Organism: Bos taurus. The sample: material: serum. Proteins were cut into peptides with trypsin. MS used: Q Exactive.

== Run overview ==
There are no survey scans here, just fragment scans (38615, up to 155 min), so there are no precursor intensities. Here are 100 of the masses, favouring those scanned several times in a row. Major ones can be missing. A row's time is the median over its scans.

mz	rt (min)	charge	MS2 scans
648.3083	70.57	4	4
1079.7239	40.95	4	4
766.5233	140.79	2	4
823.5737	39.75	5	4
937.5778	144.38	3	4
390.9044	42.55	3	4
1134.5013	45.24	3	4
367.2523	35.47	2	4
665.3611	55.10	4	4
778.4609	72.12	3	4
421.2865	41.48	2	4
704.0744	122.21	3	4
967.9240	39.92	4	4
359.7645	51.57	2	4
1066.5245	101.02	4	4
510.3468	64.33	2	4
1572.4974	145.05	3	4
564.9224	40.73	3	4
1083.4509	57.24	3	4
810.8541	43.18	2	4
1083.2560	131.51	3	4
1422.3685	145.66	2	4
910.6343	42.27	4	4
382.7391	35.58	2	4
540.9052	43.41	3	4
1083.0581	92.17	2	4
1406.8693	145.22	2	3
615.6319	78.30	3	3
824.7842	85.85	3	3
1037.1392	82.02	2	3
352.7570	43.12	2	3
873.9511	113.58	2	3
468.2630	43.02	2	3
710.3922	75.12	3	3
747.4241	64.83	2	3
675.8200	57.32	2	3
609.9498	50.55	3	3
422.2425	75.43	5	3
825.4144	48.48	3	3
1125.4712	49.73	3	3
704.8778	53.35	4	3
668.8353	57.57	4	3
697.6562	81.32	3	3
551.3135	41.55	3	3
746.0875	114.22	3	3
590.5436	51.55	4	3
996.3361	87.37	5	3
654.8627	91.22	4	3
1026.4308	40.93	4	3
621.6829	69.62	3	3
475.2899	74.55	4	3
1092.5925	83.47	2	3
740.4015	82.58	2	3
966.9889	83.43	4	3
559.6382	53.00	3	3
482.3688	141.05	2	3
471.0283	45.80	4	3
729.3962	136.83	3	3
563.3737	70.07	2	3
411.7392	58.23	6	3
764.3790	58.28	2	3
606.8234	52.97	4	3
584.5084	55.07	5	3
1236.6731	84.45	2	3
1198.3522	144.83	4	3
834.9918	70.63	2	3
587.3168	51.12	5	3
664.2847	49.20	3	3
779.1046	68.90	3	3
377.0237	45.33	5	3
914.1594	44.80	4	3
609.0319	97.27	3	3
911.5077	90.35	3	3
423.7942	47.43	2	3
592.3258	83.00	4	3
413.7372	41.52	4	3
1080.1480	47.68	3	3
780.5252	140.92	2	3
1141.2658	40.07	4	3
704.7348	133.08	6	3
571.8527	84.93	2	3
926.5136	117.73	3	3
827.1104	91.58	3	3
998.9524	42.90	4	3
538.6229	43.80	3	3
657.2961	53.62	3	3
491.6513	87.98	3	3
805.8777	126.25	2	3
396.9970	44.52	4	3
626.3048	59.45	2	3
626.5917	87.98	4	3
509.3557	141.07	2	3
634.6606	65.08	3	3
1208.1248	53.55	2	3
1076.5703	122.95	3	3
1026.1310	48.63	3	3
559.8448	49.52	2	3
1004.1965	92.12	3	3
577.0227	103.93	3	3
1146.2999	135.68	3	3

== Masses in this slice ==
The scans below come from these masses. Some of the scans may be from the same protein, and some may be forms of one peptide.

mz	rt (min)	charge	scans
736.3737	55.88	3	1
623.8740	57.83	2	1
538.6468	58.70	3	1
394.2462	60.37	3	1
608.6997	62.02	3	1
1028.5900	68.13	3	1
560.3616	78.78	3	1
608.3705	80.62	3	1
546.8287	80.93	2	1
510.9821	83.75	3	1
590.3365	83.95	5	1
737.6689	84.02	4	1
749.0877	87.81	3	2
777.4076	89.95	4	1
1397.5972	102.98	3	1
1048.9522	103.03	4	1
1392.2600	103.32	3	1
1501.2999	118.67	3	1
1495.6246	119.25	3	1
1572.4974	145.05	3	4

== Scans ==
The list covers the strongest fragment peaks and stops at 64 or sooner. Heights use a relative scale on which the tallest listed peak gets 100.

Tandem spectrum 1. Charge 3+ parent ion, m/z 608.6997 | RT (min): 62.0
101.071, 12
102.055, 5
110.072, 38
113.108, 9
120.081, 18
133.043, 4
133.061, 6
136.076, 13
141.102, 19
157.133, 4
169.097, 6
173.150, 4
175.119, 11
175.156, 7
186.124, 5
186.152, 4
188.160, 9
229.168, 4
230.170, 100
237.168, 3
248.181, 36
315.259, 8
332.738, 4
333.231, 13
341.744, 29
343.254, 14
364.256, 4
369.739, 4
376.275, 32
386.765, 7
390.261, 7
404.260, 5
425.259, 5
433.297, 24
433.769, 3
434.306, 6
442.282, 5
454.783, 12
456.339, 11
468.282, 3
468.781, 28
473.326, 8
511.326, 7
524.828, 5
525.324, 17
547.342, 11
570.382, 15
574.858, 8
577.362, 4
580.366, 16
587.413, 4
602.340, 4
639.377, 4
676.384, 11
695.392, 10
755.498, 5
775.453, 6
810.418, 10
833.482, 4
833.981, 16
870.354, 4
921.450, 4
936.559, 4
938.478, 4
Suggested sequence: [TMT6plex]-K[TMT6plex]GYELVEGNK[TMT6plex]
Confidence: firm
Other candidates: none found
Protein: Complement C1r subcomponent (C1R, A0A3Q1MGP1)
Matched peaks:
tag ion	230.170
y1	376.275
b4^2+	468.781
b5^2+	525.324
imm Y	136.076
y4	676.384
y3	547.342
b6^2+	574.858
y5	775.453
imm E	102.055
b3^2+	404.260
b7^2+	639.377
b4	936.559

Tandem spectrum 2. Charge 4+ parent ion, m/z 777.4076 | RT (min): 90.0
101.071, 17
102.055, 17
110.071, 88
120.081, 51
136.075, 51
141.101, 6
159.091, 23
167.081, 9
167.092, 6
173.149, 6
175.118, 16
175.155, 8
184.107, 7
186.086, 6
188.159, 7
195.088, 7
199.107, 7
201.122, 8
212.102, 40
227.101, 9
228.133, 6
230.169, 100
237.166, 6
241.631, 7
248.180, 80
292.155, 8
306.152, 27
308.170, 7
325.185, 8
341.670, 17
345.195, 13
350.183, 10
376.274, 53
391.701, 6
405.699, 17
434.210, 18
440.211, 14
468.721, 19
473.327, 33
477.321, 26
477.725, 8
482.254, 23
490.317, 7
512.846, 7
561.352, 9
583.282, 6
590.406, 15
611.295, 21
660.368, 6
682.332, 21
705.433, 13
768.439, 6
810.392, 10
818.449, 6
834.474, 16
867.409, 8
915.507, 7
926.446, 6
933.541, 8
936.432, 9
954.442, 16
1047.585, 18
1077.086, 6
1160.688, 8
Suggested sequence: [TMT6plex]-DHEAQGSPNIDVFLGHINVEDITK[TMT6plex]
Confidence: firm
Other candidates: none found
Protein: Complement C1r subcomponent (C1R, A0A3Q1MGP1)
Matched peaks:
tag ion	230.169
imm H	110.071
y1	376.274
imm F	120.081
PN internal	212.102
b3^2+	306.152
y2	477.321
b2	482.254
b4	682.332
b3	611.295
b7-18^2+	468.721
y7	1047.585
b6^2+	434.210
b4^2+	341.670
imm Q	101.071
b5^2+	405.699
imm E	102.055
b7	954.442
y5	834.474
y3	590.406
PNID internal	440.211
y4	705.433
b1	345.195
b5	810.392
b7-18	936.432
b7^2+	477.725
b6	867.409
y6	933.541
PNI internal	325.185
GH internal	195.088
b2^2+	241.631
PN-28 internal	184.107
LGH internal	308.170
NI internal	228.133
GH-28 internal	167.092
QG internal	186.086
a7	926.446
y17^2+	1077.086

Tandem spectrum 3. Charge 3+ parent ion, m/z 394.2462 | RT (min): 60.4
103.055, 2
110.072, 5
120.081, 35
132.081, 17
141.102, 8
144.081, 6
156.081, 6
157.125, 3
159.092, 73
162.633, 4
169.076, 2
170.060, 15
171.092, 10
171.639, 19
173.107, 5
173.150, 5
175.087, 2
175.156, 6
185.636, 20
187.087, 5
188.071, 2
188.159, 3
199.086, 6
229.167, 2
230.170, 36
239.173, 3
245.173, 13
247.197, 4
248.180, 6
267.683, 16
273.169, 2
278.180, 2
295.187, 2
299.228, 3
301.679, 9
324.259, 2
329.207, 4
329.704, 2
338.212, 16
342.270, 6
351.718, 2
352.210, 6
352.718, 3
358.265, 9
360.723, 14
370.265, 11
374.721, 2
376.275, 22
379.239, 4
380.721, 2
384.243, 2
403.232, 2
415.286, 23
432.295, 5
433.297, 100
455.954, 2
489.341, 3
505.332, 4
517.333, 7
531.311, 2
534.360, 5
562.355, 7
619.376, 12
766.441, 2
Suggested sequence: unknown

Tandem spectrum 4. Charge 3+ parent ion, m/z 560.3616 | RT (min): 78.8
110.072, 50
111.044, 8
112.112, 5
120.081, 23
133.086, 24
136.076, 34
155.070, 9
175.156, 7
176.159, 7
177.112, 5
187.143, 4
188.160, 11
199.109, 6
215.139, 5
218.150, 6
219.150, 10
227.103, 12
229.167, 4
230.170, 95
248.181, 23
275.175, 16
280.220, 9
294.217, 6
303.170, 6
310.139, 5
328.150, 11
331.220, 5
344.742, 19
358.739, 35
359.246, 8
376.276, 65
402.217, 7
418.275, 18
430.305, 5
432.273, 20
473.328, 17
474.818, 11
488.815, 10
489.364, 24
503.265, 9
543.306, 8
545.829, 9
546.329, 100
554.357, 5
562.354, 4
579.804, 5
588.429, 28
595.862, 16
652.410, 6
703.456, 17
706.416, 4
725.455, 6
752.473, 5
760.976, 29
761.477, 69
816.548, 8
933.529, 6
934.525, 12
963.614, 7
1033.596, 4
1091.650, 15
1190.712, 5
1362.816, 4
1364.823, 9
Suggested sequence: [TMT6plex]-K[TMT6plex]EFLDVIK[TMT6plex]
Confidence: firm
Other candidates: none found
Protein: Alpha-1-acid glycoprotein (ORM1, Q3SZR3)
Matched peaks:
b5^2+	546.329
tag ion	230.170
y1	376.276
b2^2+	358.739
y3	588.429
y2	489.364
imm F	120.081
b3^2+	432.273
y4	703.456
b6^2+	595.862
b5	1091.650
b4^2+	488.815
y1-17	359.246
y6	963.614
b1^2+	294.217
b7^2+	652.410
prec-18^3+	554.357
b6	1190.712

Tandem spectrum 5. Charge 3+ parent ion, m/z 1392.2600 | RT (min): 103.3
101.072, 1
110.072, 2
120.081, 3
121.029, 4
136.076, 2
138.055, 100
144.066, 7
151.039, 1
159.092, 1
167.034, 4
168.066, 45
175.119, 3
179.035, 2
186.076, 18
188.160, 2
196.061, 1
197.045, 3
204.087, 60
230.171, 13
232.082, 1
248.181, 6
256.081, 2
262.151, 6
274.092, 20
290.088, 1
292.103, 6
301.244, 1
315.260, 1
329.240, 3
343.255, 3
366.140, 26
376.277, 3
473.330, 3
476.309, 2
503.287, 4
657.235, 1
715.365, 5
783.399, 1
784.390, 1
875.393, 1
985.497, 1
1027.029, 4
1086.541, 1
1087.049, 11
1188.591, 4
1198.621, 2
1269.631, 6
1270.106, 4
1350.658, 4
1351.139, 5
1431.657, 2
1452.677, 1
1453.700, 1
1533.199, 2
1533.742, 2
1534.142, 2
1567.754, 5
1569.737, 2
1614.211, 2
Suggested sequence: [TMT6plex]-LC[Carbamidomethyl]PDC[Carbamidomethyl]PLLAPLN[Glycan:HexNAc4Hex5NeuAc2]DSR
Confidence: good
Other candidates: none found
Protein: Alpha-2-HS-glycoprotein (AHSG, P12763)
Matched peaks:
oxonium HexNAc fragment	138.055
oxonium HexNAc	204.087
oxonium HexNAc-2H2O	168.066
oxonium HexHexNAc	366.140
oxonium NeuAc-H2O	274.092
oxonium HexNAc-H2O	186.076
tag ion	230.171
Y1^2+	1087.049
oxonium HexNAc fragment	144.066
oxonium NeuAc	292.103
y2	262.151
b4	715.365
Y2^2+	1188.591
Y4^2+	1350.658
b2	503.287
y1	175.119
b1	343.255
Y5^2+	1431.657
b8	1198.621
oxonium HexHexNAcNeuAc	657.235
b5	875.393
a1	315.260
Y0^2+	985.497

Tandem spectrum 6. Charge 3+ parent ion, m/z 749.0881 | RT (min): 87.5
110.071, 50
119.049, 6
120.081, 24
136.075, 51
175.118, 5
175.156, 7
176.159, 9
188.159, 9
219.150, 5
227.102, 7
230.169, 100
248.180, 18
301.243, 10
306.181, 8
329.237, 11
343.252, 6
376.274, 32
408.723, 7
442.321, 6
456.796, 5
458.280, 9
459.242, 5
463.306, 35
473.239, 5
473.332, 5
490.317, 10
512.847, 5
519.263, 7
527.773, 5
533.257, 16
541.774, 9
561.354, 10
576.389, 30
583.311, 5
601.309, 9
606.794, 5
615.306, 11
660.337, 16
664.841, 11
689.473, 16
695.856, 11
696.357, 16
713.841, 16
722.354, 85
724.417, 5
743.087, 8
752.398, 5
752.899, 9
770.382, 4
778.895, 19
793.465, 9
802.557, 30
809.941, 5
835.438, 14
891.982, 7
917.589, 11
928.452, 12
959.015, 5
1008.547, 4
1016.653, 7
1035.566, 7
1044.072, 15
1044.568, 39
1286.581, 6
Suggested sequence: [TMT6plex]-VESDREHFVDLLLSK[TMT6plex]
Confidence: firm
Other candidates: none found
Protein: Alpha-1-acid glycoprotein (ORM1, Q3SZR3)
Matched peaks:
tag ion	230.169
b10^2+	722.354
imm H	110.071
y2	463.306
y1	376.274
y5	802.557
y3	576.389
imm F	120.081
b11^2+	778.895
y4	689.473
b4	660.337
b7-17^2+	533.257
b10-17^2+	713.841
b12^2+	835.438
b6-17	928.452
y6	917.589
b1	329.237
b9^2+	664.841
b8^2+	615.306
a1	301.243
y11^2+	793.465
b2	458.280
b7^2+	541.774
prec-18^3+	743.087
b13^2+	891.982
y7	1016.653
b5^2+	408.723
b8-17^2+	606.794
y14^2+	959.015
b6^2+	473.239
b11-17^2+	770.382

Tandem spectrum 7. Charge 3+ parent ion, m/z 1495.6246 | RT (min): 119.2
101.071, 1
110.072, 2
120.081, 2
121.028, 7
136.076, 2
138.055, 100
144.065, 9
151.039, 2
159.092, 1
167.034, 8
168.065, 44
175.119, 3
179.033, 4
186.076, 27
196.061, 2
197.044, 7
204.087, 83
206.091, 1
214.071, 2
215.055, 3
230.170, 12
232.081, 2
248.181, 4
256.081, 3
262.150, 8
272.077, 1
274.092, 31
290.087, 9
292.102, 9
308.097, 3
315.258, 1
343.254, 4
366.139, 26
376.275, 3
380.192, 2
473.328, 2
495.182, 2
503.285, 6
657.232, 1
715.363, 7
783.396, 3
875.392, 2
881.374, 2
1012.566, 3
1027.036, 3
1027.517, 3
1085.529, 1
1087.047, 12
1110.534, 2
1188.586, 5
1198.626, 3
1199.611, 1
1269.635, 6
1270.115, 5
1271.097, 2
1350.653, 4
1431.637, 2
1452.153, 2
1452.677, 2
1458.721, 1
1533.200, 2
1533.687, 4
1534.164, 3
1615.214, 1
Suggested sequence: [TMT6plex]-LC[Carbamidomethyl]PDC[Carbamidomethyl]PLLAPLNDSR plus an N-glycan near 2515 Da; its composition is open
Confidence: good
Other candidates: none found
Protein: Alpha-2-HS-glycoprotein (AHSG, P12763)
Matched peaks:
oxonium HexNAc fragment	138.055
oxonium HexNAc	204.087
oxonium HexNAc-2H2O	168.065
oxonium HexNAc-H2O	186.076
oxonium HexHexNAc	366.139
tag ion	230.170
Y1^2+	1087.047
oxonium HexNAc fragment	144.065
y2	262.150
b4	715.363
b2	503.285
Y2^2+	1188.586
b1	343.254
b8	1198.626
y1	175.119
b5	875.392
b7	1085.529
a1	315.258

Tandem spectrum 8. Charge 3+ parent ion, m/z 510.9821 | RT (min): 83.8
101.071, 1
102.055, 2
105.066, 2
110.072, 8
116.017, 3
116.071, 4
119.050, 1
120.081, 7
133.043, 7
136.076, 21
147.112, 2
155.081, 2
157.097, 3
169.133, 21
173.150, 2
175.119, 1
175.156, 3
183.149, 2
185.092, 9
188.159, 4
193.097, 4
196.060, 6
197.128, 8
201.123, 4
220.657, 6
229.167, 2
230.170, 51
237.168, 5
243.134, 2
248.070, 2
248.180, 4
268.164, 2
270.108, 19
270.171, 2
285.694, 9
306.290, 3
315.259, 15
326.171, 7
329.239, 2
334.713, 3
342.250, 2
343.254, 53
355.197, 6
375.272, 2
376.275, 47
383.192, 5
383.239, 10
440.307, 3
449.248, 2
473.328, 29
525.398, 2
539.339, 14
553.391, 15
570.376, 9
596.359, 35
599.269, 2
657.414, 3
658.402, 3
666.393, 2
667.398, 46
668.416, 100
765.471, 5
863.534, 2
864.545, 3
Suggested sequence: [TMT6plex]-IPLDPVAGYK[TMT6plex]
Confidence: firm
Other candidates: none found
Protein: Alpha-2-HS-glycoprotein (AHSG, P12763)
Matched peaks:
b4	668.416
b1	343.254
tag ion	230.170
y1	376.275
y4	667.398
y3	596.359
imm Y	136.076
PV-28 internal	169.133
a1	315.259
b3	553.391
y2	539.339
PV internal	197.128
PLD internal	326.171
b5	765.471
DPVA internal	383.192
b2	440.307
b6	864.545
a3	525.398
PVA internal	268.164
y2^2+	270.171

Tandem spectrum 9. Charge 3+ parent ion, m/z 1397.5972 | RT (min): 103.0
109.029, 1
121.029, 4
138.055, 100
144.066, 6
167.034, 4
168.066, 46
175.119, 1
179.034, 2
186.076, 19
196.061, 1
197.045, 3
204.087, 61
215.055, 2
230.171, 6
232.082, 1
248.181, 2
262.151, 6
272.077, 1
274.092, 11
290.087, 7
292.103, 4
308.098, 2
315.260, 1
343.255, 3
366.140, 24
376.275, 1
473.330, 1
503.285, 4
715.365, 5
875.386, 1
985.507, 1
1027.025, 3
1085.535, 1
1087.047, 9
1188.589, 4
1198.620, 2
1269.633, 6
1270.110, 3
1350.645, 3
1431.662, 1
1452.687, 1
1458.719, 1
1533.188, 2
Suggested sequence: [TMT6plex]-LC[Carbamidomethyl]PDC[Carbamidomethyl]PLLAPLN[Glycan:HexNAc4Hex5NeuAc1NeuGc1]DSR
Confidence: good
Other candidates: none found
Protein: Alpha-2-HS-glycoprotein (AHSG, P12763)
Matched peaks:
oxonium HexNAc fragment	138.055
oxonium HexNAc	204.087
oxonium HexNAc-2H2O	168.066
oxonium HexHexNAc	366.140
oxonium HexNAc-H2O	186.076
oxonium NeuAc-H2O	274.092
Y1^2+	1087.047
oxonium NeuGc-H2O	290.087
tag ion	230.171
oxonium HexNAc fragment	144.066
y2	262.151
b4	715.365
Y2^2+	1188.589
b2	503.285
oxonium NeuAc	292.103
Y4^2+	1350.645
b1	343.255
b8	1198.620
oxonium NeuGc	308.098
Y5^2+	1431.662
y1	175.119
a1	315.260
Y0^2+	985.507
b7	1085.535

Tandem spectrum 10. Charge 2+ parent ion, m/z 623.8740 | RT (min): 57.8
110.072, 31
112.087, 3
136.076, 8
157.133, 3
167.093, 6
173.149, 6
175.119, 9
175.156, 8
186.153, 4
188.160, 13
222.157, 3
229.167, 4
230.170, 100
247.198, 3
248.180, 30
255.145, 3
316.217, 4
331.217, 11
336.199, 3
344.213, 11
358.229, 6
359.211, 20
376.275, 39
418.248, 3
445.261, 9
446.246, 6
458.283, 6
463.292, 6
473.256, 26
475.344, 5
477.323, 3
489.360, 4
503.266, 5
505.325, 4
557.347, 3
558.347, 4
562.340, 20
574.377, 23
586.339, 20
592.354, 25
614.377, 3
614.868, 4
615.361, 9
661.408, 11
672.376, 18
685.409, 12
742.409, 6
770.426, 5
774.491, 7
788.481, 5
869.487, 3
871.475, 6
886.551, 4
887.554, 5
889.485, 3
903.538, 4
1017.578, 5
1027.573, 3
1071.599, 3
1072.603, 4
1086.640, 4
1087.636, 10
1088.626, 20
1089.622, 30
Suggested sequence: [TMT6plex]-NELVGEK[TMT6plex]
Confidence: firm
Other candidates: none found
Protein: Complement C1r subcomponent (C1R, A0A3Q1MGP1)
Matched peaks:
tag ion	230.170
y1	376.275
b2	473.256
y3	562.340
b3	586.339
b4	685.409
b1	344.213
y4	661.408
prec-17^2+	615.361
a2	445.261
y5	774.491
b6	871.475
prec-18^2+	614.868
a3	558.347
y6	903.538
a1	316.217

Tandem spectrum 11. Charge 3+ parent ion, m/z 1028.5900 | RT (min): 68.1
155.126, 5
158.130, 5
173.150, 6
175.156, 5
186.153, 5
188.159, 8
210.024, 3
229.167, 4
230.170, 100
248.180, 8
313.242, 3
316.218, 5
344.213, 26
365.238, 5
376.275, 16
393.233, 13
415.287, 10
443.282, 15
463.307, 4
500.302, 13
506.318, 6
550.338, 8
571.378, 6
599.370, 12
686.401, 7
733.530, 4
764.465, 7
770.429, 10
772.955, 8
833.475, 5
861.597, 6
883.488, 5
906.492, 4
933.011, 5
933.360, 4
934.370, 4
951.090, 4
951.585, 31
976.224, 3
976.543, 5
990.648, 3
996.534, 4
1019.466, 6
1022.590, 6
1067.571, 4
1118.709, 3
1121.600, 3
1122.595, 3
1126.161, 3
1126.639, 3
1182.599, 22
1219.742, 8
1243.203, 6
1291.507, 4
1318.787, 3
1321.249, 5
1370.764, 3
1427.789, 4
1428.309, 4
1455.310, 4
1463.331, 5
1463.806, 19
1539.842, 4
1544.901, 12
Suggested sequence: [TMT6plex]-NVGVSFYADK[TMT6plex]PEVTQEQK[TMT6plex]K[TMT6plex]
Confidence: firm
Other candidates: none found
Protein: Alpha-1-acid glycoprotein (ORM1, Q3SZR3)
Matched peaks:
tag ion	230.170
y10^2+	951.585
b1	344.213
b9	1182.599
y1	376.275
b2	443.282
b3	500.302
y9	1544.901
b4	599.370
b10^2+	770.429
a2	415.287
y9^2+	772.955
y6	1219.742
b5	686.401
y3	861.597
y15^2+	1243.203
prec-18^3+	1022.590
a4	571.378
y17^2+	1321.249
b12^2+	883.488
a1	316.218
b6	833.475
b13^2+	933.011
b8	1067.571
y2	733.530
b7	996.534
b10	1539.842
y18^2+	1370.764
y4	990.648
y13^2+	1126.161
y5	1118.709
y7	1318.787

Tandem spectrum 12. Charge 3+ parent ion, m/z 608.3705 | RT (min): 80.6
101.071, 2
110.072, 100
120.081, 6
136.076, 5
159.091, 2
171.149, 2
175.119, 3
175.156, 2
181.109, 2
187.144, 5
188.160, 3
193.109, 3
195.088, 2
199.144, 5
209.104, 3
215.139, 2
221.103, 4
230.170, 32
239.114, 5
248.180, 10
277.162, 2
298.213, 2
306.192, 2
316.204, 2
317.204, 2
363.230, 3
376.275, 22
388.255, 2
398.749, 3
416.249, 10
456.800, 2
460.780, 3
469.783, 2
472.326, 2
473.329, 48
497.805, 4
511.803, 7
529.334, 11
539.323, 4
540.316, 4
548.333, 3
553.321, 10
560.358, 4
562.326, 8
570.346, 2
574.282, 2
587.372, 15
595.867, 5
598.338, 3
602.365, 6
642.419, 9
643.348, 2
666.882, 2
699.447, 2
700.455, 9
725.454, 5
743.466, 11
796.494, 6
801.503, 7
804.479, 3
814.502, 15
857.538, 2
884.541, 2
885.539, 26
Suggested sequence: [TMT6plex]-WILTAAHTINPK[TMT6plex]
Confidence: firm
Other candidates: none found
Protein: Complement C1r subcomponent (C1R, A0A3Q1MGP1)
Matched peaks:
imm H	110.072
y2	473.329
tag ion	230.170
b6	885.539
y1	376.275
y3	587.372
b5	814.502
b4	743.466
b2	529.334
b8-18^2+	553.321
b1	416.249
b3	642.419
y4	700.455
b8^2+	562.326
b7^2+	511.803
y5	801.503
prec-18^3+	602.365
b5-18	796.494
LT-28 internal	187.144
HT internal	239.114
b4-18	725.454
HT-18 internal	221.103
AH internal	209.104
y6-18^2+	460.780
a1	388.255
y3-17	570.346
AH-28 internal	181.109
y6^2+	469.783
b10-18^2+	666.882
imm W	159.091
a6	857.538
LT internal	215.139

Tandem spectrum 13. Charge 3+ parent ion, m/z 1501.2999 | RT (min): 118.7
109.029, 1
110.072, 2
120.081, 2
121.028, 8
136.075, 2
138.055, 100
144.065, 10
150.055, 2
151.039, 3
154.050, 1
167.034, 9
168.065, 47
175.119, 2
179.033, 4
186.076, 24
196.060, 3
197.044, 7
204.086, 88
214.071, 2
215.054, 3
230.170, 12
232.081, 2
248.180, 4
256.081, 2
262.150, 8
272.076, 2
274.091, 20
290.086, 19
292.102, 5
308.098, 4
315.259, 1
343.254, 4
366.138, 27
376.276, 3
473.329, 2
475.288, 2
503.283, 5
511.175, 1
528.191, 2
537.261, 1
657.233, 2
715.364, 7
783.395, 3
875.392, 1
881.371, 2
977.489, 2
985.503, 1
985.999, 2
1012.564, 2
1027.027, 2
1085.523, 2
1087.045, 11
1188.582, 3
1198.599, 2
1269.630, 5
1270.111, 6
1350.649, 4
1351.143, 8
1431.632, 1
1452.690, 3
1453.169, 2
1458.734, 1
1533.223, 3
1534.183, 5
Suggested sequence: [TMT6plex]-LC[Carbamidomethyl]PDC[Carbamidomethyl]PLLAPLNDSR, glycosylated (about 2530 Da of glycan, composition uncertain), taking the precursor as the M+2 isotope peak
Confidence: good
Other candidates: none found
Protein: Alpha-2-HS-glycoprotein (AHSG, P12763)
Matched peaks:
oxonium HexNAc fragment	138.055
oxonium HexNAc	204.086
oxonium HexNAc-2H2O	168.065
oxonium HexHexNAc	366.138
oxonium HexNAc-H2O	186.076
oxonium NeuAc-H2O	274.091
tag ion	230.170
Y1^2+	1087.045
oxonium HexNAc fragment	144.065
Y4^2+ M+1	1351.143
y2	262.150
b4	715.364
b2	503.283
oxonium NeuAc	292.102
b9	1269.630
Y4^2+	1350.649
b1	343.254
Y2^2+	1188.582
b8	1198.599
Y0^2+ M+1	985.999
oxonium HexHexNAcNeuAc	657.233
b7	1085.523
a2	475.288
oxonium Hex2HexNAc	528.191
y1	175.119
a1	315.259
Y0^2+	985.503
b5	875.392

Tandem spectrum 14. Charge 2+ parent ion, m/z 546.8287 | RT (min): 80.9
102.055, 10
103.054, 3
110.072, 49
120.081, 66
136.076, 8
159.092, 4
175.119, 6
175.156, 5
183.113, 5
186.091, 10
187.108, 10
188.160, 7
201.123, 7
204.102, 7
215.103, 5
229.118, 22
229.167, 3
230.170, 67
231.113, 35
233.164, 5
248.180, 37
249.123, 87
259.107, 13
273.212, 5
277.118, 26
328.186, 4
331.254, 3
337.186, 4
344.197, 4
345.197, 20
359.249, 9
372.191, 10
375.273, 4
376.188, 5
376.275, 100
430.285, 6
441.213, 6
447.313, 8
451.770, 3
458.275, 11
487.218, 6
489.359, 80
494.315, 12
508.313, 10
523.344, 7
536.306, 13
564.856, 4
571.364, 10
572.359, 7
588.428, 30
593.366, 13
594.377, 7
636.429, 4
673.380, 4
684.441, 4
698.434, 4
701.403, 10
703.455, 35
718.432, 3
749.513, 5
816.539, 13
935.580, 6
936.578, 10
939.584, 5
Against scan 4, this peptide measures about 586.42 Da lighter. The peaks in common include scan 4's y1, y2, y3 and y4.
Suggested sequence: EFLDVIK[TMT6plex]
Confidence: firm
Other candidates: none found
Protein: Alpha-1-acid glycoprotein (ORM1, Q3SZR3)
Matched peaks:
y1	376.275
a2	249.123
y2	489.359
tag ion	230.170
imm F	120.081
y4	703.455
y3	588.428
b2	277.118
LD internal	229.118
b2-18	259.107
y5	816.539
a1	102.055
b3-18	372.191
DV-28 internal	187.108
y1-17	359.249
LD-28 internal	201.123
b4-18	487.218
FLD internal	376.188
DV internal	215.103
LDV internal	328.186

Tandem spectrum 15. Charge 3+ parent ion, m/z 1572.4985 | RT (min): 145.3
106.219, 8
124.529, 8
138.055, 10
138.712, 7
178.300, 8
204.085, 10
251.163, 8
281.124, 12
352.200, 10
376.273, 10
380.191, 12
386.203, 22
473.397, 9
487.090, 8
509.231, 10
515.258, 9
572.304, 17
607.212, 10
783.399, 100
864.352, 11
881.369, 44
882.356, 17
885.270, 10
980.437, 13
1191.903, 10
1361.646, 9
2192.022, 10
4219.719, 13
Suggested sequence: no confident match

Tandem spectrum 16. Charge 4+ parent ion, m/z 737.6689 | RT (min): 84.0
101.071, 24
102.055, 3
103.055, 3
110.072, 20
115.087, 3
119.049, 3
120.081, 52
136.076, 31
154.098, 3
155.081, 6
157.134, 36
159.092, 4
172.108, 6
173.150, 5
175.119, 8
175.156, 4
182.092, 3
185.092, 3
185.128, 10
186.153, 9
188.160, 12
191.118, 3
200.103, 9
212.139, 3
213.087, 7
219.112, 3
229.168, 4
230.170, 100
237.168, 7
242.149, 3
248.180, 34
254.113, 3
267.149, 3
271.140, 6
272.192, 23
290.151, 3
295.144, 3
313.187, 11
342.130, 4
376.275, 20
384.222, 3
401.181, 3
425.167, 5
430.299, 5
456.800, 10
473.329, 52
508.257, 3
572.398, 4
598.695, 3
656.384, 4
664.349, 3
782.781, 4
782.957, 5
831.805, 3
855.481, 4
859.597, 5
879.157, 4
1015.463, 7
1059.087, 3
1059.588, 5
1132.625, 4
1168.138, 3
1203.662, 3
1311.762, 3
Suggested sequence: [TMT6plex]-AIQAAFFYLEPRHAEDK[TMT6plex]LITR
Confidence: good
Other candidates: none found
Protein: Alpha-1-acid glycoprotein (ORM1, Q3SZR3)
Matched peaks:
tag ion	230.170
imm F	120.081
imm Y	136.076
imm Q	101.071
imm H	110.072
IQA internal	313.187
y1	175.119
QAA internal	271.140
y15^2+ M+1	1059.588
y5	859.597
y11^2+	782.957
y5^2+	430.299
y9^2+	656.384
y16^2+	1132.625
IQAA internal	384.222
y17^2+	1168.138
imm E	102.055
y18^2+	1203.662
y15^2+	1059.087
y9	1311.762
AAF internal	290.151

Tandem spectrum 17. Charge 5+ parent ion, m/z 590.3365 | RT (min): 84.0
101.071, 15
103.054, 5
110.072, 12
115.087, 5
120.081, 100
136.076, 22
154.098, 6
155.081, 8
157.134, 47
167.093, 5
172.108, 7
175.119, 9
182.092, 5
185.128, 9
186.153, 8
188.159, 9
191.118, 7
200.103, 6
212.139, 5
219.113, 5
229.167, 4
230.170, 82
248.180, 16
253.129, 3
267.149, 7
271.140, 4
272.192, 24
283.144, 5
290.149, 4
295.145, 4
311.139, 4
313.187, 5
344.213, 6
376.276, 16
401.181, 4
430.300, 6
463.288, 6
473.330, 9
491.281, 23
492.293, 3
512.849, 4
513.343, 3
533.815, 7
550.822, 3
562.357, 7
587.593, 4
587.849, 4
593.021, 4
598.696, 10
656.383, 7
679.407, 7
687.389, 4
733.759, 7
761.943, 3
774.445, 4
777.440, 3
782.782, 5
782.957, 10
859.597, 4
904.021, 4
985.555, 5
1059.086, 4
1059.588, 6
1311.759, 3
The same neutral mass as scan 16, in a different charge state and at about the same time. The peaks in common include scan 16's y1, y5, y5^2+, y9, y9^2+, y11^2+ and y15^2+.
Suggested sequence: [TMT6plex]-AIQAAFFYLEPRHAEDK[TMT6plex]LITR
Confidence: good
Other candidates: none found
Protein: Alpha-1-acid glycoprotein (ORM1, Q3SZR3)
Matched peaks:
imm F	120.081
tag ion	230.170
imm Y	136.076
imm Q	101.071
imm H	110.072
y11^2+	782.957
y1	175.119
y9^2+	656.383
y5^2+	430.300
y15^2+ M+1	1059.588
y14^2+	985.555
IQA internal	313.187
QAA internal	271.140
AAF internal	290.149
y8^2+	587.849
y13^2+	904.021
y15^2+	1059.086
y5	859.597
y11-17^2+	774.445
y9	1311.759

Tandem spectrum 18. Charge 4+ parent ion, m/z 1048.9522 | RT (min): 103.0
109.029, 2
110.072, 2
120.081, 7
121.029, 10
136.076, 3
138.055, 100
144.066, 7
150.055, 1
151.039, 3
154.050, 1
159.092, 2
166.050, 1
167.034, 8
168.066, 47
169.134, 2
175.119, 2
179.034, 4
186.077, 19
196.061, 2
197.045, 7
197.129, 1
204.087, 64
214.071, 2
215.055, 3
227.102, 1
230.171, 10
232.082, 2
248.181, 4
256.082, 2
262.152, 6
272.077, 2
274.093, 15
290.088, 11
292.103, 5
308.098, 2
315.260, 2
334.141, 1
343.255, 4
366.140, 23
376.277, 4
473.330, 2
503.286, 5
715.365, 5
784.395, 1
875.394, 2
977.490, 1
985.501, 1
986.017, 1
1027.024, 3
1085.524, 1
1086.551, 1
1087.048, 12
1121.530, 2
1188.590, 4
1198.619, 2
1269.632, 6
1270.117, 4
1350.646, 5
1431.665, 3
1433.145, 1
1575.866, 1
Suggested sequence: [TMT6plex]-LC[Carbamidomethyl]PDC[Carbamidomethyl]PLLAPLN[Glycan:HexNAc4Hex5NeuAc1NeuGc1]DSR with an M+2 precursor
Confidence: good
Other candidates: none found
Protein: Alpha-2-HS-glycoprotein (AHSG, P12763)
Matched peaks:
oxonium HexNAc fragment	138.055
oxonium HexNAc	204.087
oxonium HexNAc-2H2O	168.066
oxonium HexHexNAc	366.140
oxonium HexNAc-H2O	186.077
oxonium NeuAc-H2O	274.093
Y1^2+	1087.048
oxonium NeuGc-H2O	290.088
tag ion	230.171
oxonium HexNAc fragment	144.066
y2	262.152
b4	715.365
Y4^2+	1350.646
b2	503.286
oxonium NeuAc	292.103
Y2^2+	1188.590
b1	343.255
Y5^2+	1431.665
b5	875.394
oxonium NeuGc	308.098
y1	175.119
a1	315.260
b8	1198.619
b7	1085.524
Y0^2+	985.501

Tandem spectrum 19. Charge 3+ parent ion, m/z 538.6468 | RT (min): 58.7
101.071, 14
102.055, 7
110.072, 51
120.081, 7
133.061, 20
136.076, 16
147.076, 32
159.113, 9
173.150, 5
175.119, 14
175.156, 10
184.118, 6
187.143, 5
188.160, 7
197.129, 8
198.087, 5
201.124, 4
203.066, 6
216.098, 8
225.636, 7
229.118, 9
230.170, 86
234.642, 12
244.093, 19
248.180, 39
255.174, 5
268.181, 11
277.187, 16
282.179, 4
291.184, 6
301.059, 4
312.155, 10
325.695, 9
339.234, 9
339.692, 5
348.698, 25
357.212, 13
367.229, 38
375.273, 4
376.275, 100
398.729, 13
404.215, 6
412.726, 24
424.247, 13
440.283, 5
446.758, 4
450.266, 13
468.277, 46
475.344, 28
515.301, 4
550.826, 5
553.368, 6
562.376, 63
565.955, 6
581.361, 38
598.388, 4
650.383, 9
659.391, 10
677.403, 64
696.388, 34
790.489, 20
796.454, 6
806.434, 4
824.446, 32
Suggested sequence: [TMT6plex]-HTLN[Deamidated]QIDSVK[TMT6plex]
Confidence: firm
Other candidates: none found
Protein: Alpha-2-HS-glycoprotein (AHSG, P12763)
Matched peaks:
y1	376.275
tag ion	230.170
y4	677.403
y3	562.376
imm H	110.072
b2	468.277
b1	367.229
b3	581.361
b4	696.388
b5	824.446
y2	475.344
b4^2+	348.698
b5^2+	412.726
y5	790.489
N[Deamidated]Q internal	244.093
imm Q	101.071
b2-18	450.266
b2^2+	234.642
y4-18	659.391
a1	339.234
LN[Deamidated] internal	229.118
N[Deamidated]Q-28 internal	216.098
b2-18^2+	225.636
a3	553.368
b3^2+	291.184
a5	796.454
b1^2+	184.118
b5-17^2+	404.215
DS internal	203.066
b4-18^2+	339.692
a2	440.283
b3-18^2+	282.179
b5-18	806.434
LN[Deamidated]-28 internal	201.124

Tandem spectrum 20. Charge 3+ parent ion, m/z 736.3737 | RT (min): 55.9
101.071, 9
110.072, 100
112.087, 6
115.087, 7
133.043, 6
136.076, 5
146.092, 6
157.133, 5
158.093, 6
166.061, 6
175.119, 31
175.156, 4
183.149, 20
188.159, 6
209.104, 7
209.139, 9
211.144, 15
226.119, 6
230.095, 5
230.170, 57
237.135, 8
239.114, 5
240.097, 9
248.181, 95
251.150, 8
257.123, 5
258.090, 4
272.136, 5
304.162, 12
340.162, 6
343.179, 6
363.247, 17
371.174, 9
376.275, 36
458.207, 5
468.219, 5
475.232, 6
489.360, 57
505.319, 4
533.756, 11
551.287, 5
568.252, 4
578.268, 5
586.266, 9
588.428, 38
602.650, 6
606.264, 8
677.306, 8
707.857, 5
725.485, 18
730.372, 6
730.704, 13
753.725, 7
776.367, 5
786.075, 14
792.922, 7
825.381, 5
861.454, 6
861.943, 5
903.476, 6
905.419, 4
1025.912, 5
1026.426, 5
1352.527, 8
Suggested sequence: QQTQHAVEGDC[Carbamidomethyl]DIHVLK[TMT6plex]
Confidence: firm
Other candidates: none found
Protein: Alpha-2-HS-glycoprotein (AHSG, P12763)
Matched peaks:
imm H	110.072
y2	489.360
tag ion	230.170
y3	588.428
y1	376.275
y4	725.485
y4^2+	363.247
prec-17^3+	730.704
a1	101.071
HV-28 internal	209.139
b2-17	240.097
HV internal	237.135
b5-17	606.264
b6-17	677.306
IH internal	251.150
b12-17	1352.527
y12^2+	792.922
HA internal	209.104
imm C(cam)	133.043
prec-18^3+	730.372
b3-18	340.162
b7-17	776.367
b2-18	239.114
b4-18	468.219
y10^2+	707.857
b2	257.123
b8-17	905.419

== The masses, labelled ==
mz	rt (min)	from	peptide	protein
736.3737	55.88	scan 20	QQTQHAVEGDC[Carbamidomethyl]DIHVLK[TMT6plex]	AHSG
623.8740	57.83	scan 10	[TMT6plex]-NELVGEK[TMT6plex]	C1R
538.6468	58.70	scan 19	[TMT6plex]-HTLN[Deamidated]QIDSVK[TMT6plex]	AHSG
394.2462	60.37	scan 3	unknown	-
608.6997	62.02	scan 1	[TMT6plex]-K[TMT6plex]GYELVEGNK[TMT6plex]	C1R
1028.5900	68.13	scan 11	[TMT6plex]-NVGVSFYADK[TMT6plex]PEVTQEQK[TMT6plex]K[TMT6plex]	ORM1
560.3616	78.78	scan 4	[TMT6plex]-K[TMT6plex]EFLDVIK[TMT6plex]	ORM1
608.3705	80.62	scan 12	[TMT6plex]-WILTAAHTINPK[TMT6plex]	C1R
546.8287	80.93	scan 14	EFLDVIK[TMT6plex]	ORM1
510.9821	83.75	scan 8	[TMT6plex]-IPLDPVAGYK[TMT6plex]	AHSG
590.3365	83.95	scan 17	[TMT6plex]-AIQAAFFYLEPRHAEDK[TMT6plex]LITR	ORM1
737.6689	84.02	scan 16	[TMT6plex]-AIQAAFFYLEPRHAEDK[TMT6plex]LITR	ORM1
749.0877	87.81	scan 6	[TMT6plex]-VESDREHFVDLLLSK[TMT6plex]	ORM1
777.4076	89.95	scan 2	[TMT6plex]-DHEAQGSPNIDVFLGHINVEDITK[TMT6plex]	C1R
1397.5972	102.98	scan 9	[TMT6plex]-LC[Carbamidomethyl]PDC[Carbamidomethyl]PLLAPLN[Glycan:HexNAc4Hex5NeuAc1NeuGc1]DSR	AHSG
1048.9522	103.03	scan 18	[TMT6plex]-LC[Carbamidomethyl]PDC[Carbamidomethyl]PLLAPLN[Glycan:HexNAc4Hex5NeuAc1NeuGc1]DSR with an M+2 precursor	AHSG
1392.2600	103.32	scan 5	[TMT6plex]-LC[Carbamidomethyl]PDC[Carbamidomethyl]PLLAPLN[Glycan:HexNAc4Hex5NeuAc2]DSR	AHSG
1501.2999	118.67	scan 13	[TMT6plex]-LC[Carbamidomethyl]PDC[Carbamidomethyl]PLLAPLNDSR with an N-glycan of about 2530 Da, composition not settled, taking the precursor as the M+2 isotope peak	AHSG
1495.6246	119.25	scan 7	[TMT6plex]-LC[Carbamidomethyl]PDC[Carbamidomethyl]PLLAPLNDSR with an N-glycan of about 2515 Da, composition not settled	AHSG
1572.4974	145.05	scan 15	unknown	-

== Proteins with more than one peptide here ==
- Scans 1, 2, 10 and 12: 4 peptides of Complement C1r subcomponent (C1R, A0A3Q1MGP1). These scans cover residues 354-363, 451-457 and 510-545 of its 719 residues.
- Scans 4, 6, 11, 14, 16 and 17: 5 peptides of Alpha-1-acid glycoprotein (ORM1, Q3SZR3). These scans cover residues 62-82, 110-124 and 140-165 of its 202 residues.
- Scans 5, 7, 8, 9, 13, 18, 19 and 20: 4 peptides of Alpha-2-HS-glycoprotein (AHSG, P12763). These scans cover residues 19-28, 58-67, 104-120 and 145-159 of its 359 residues.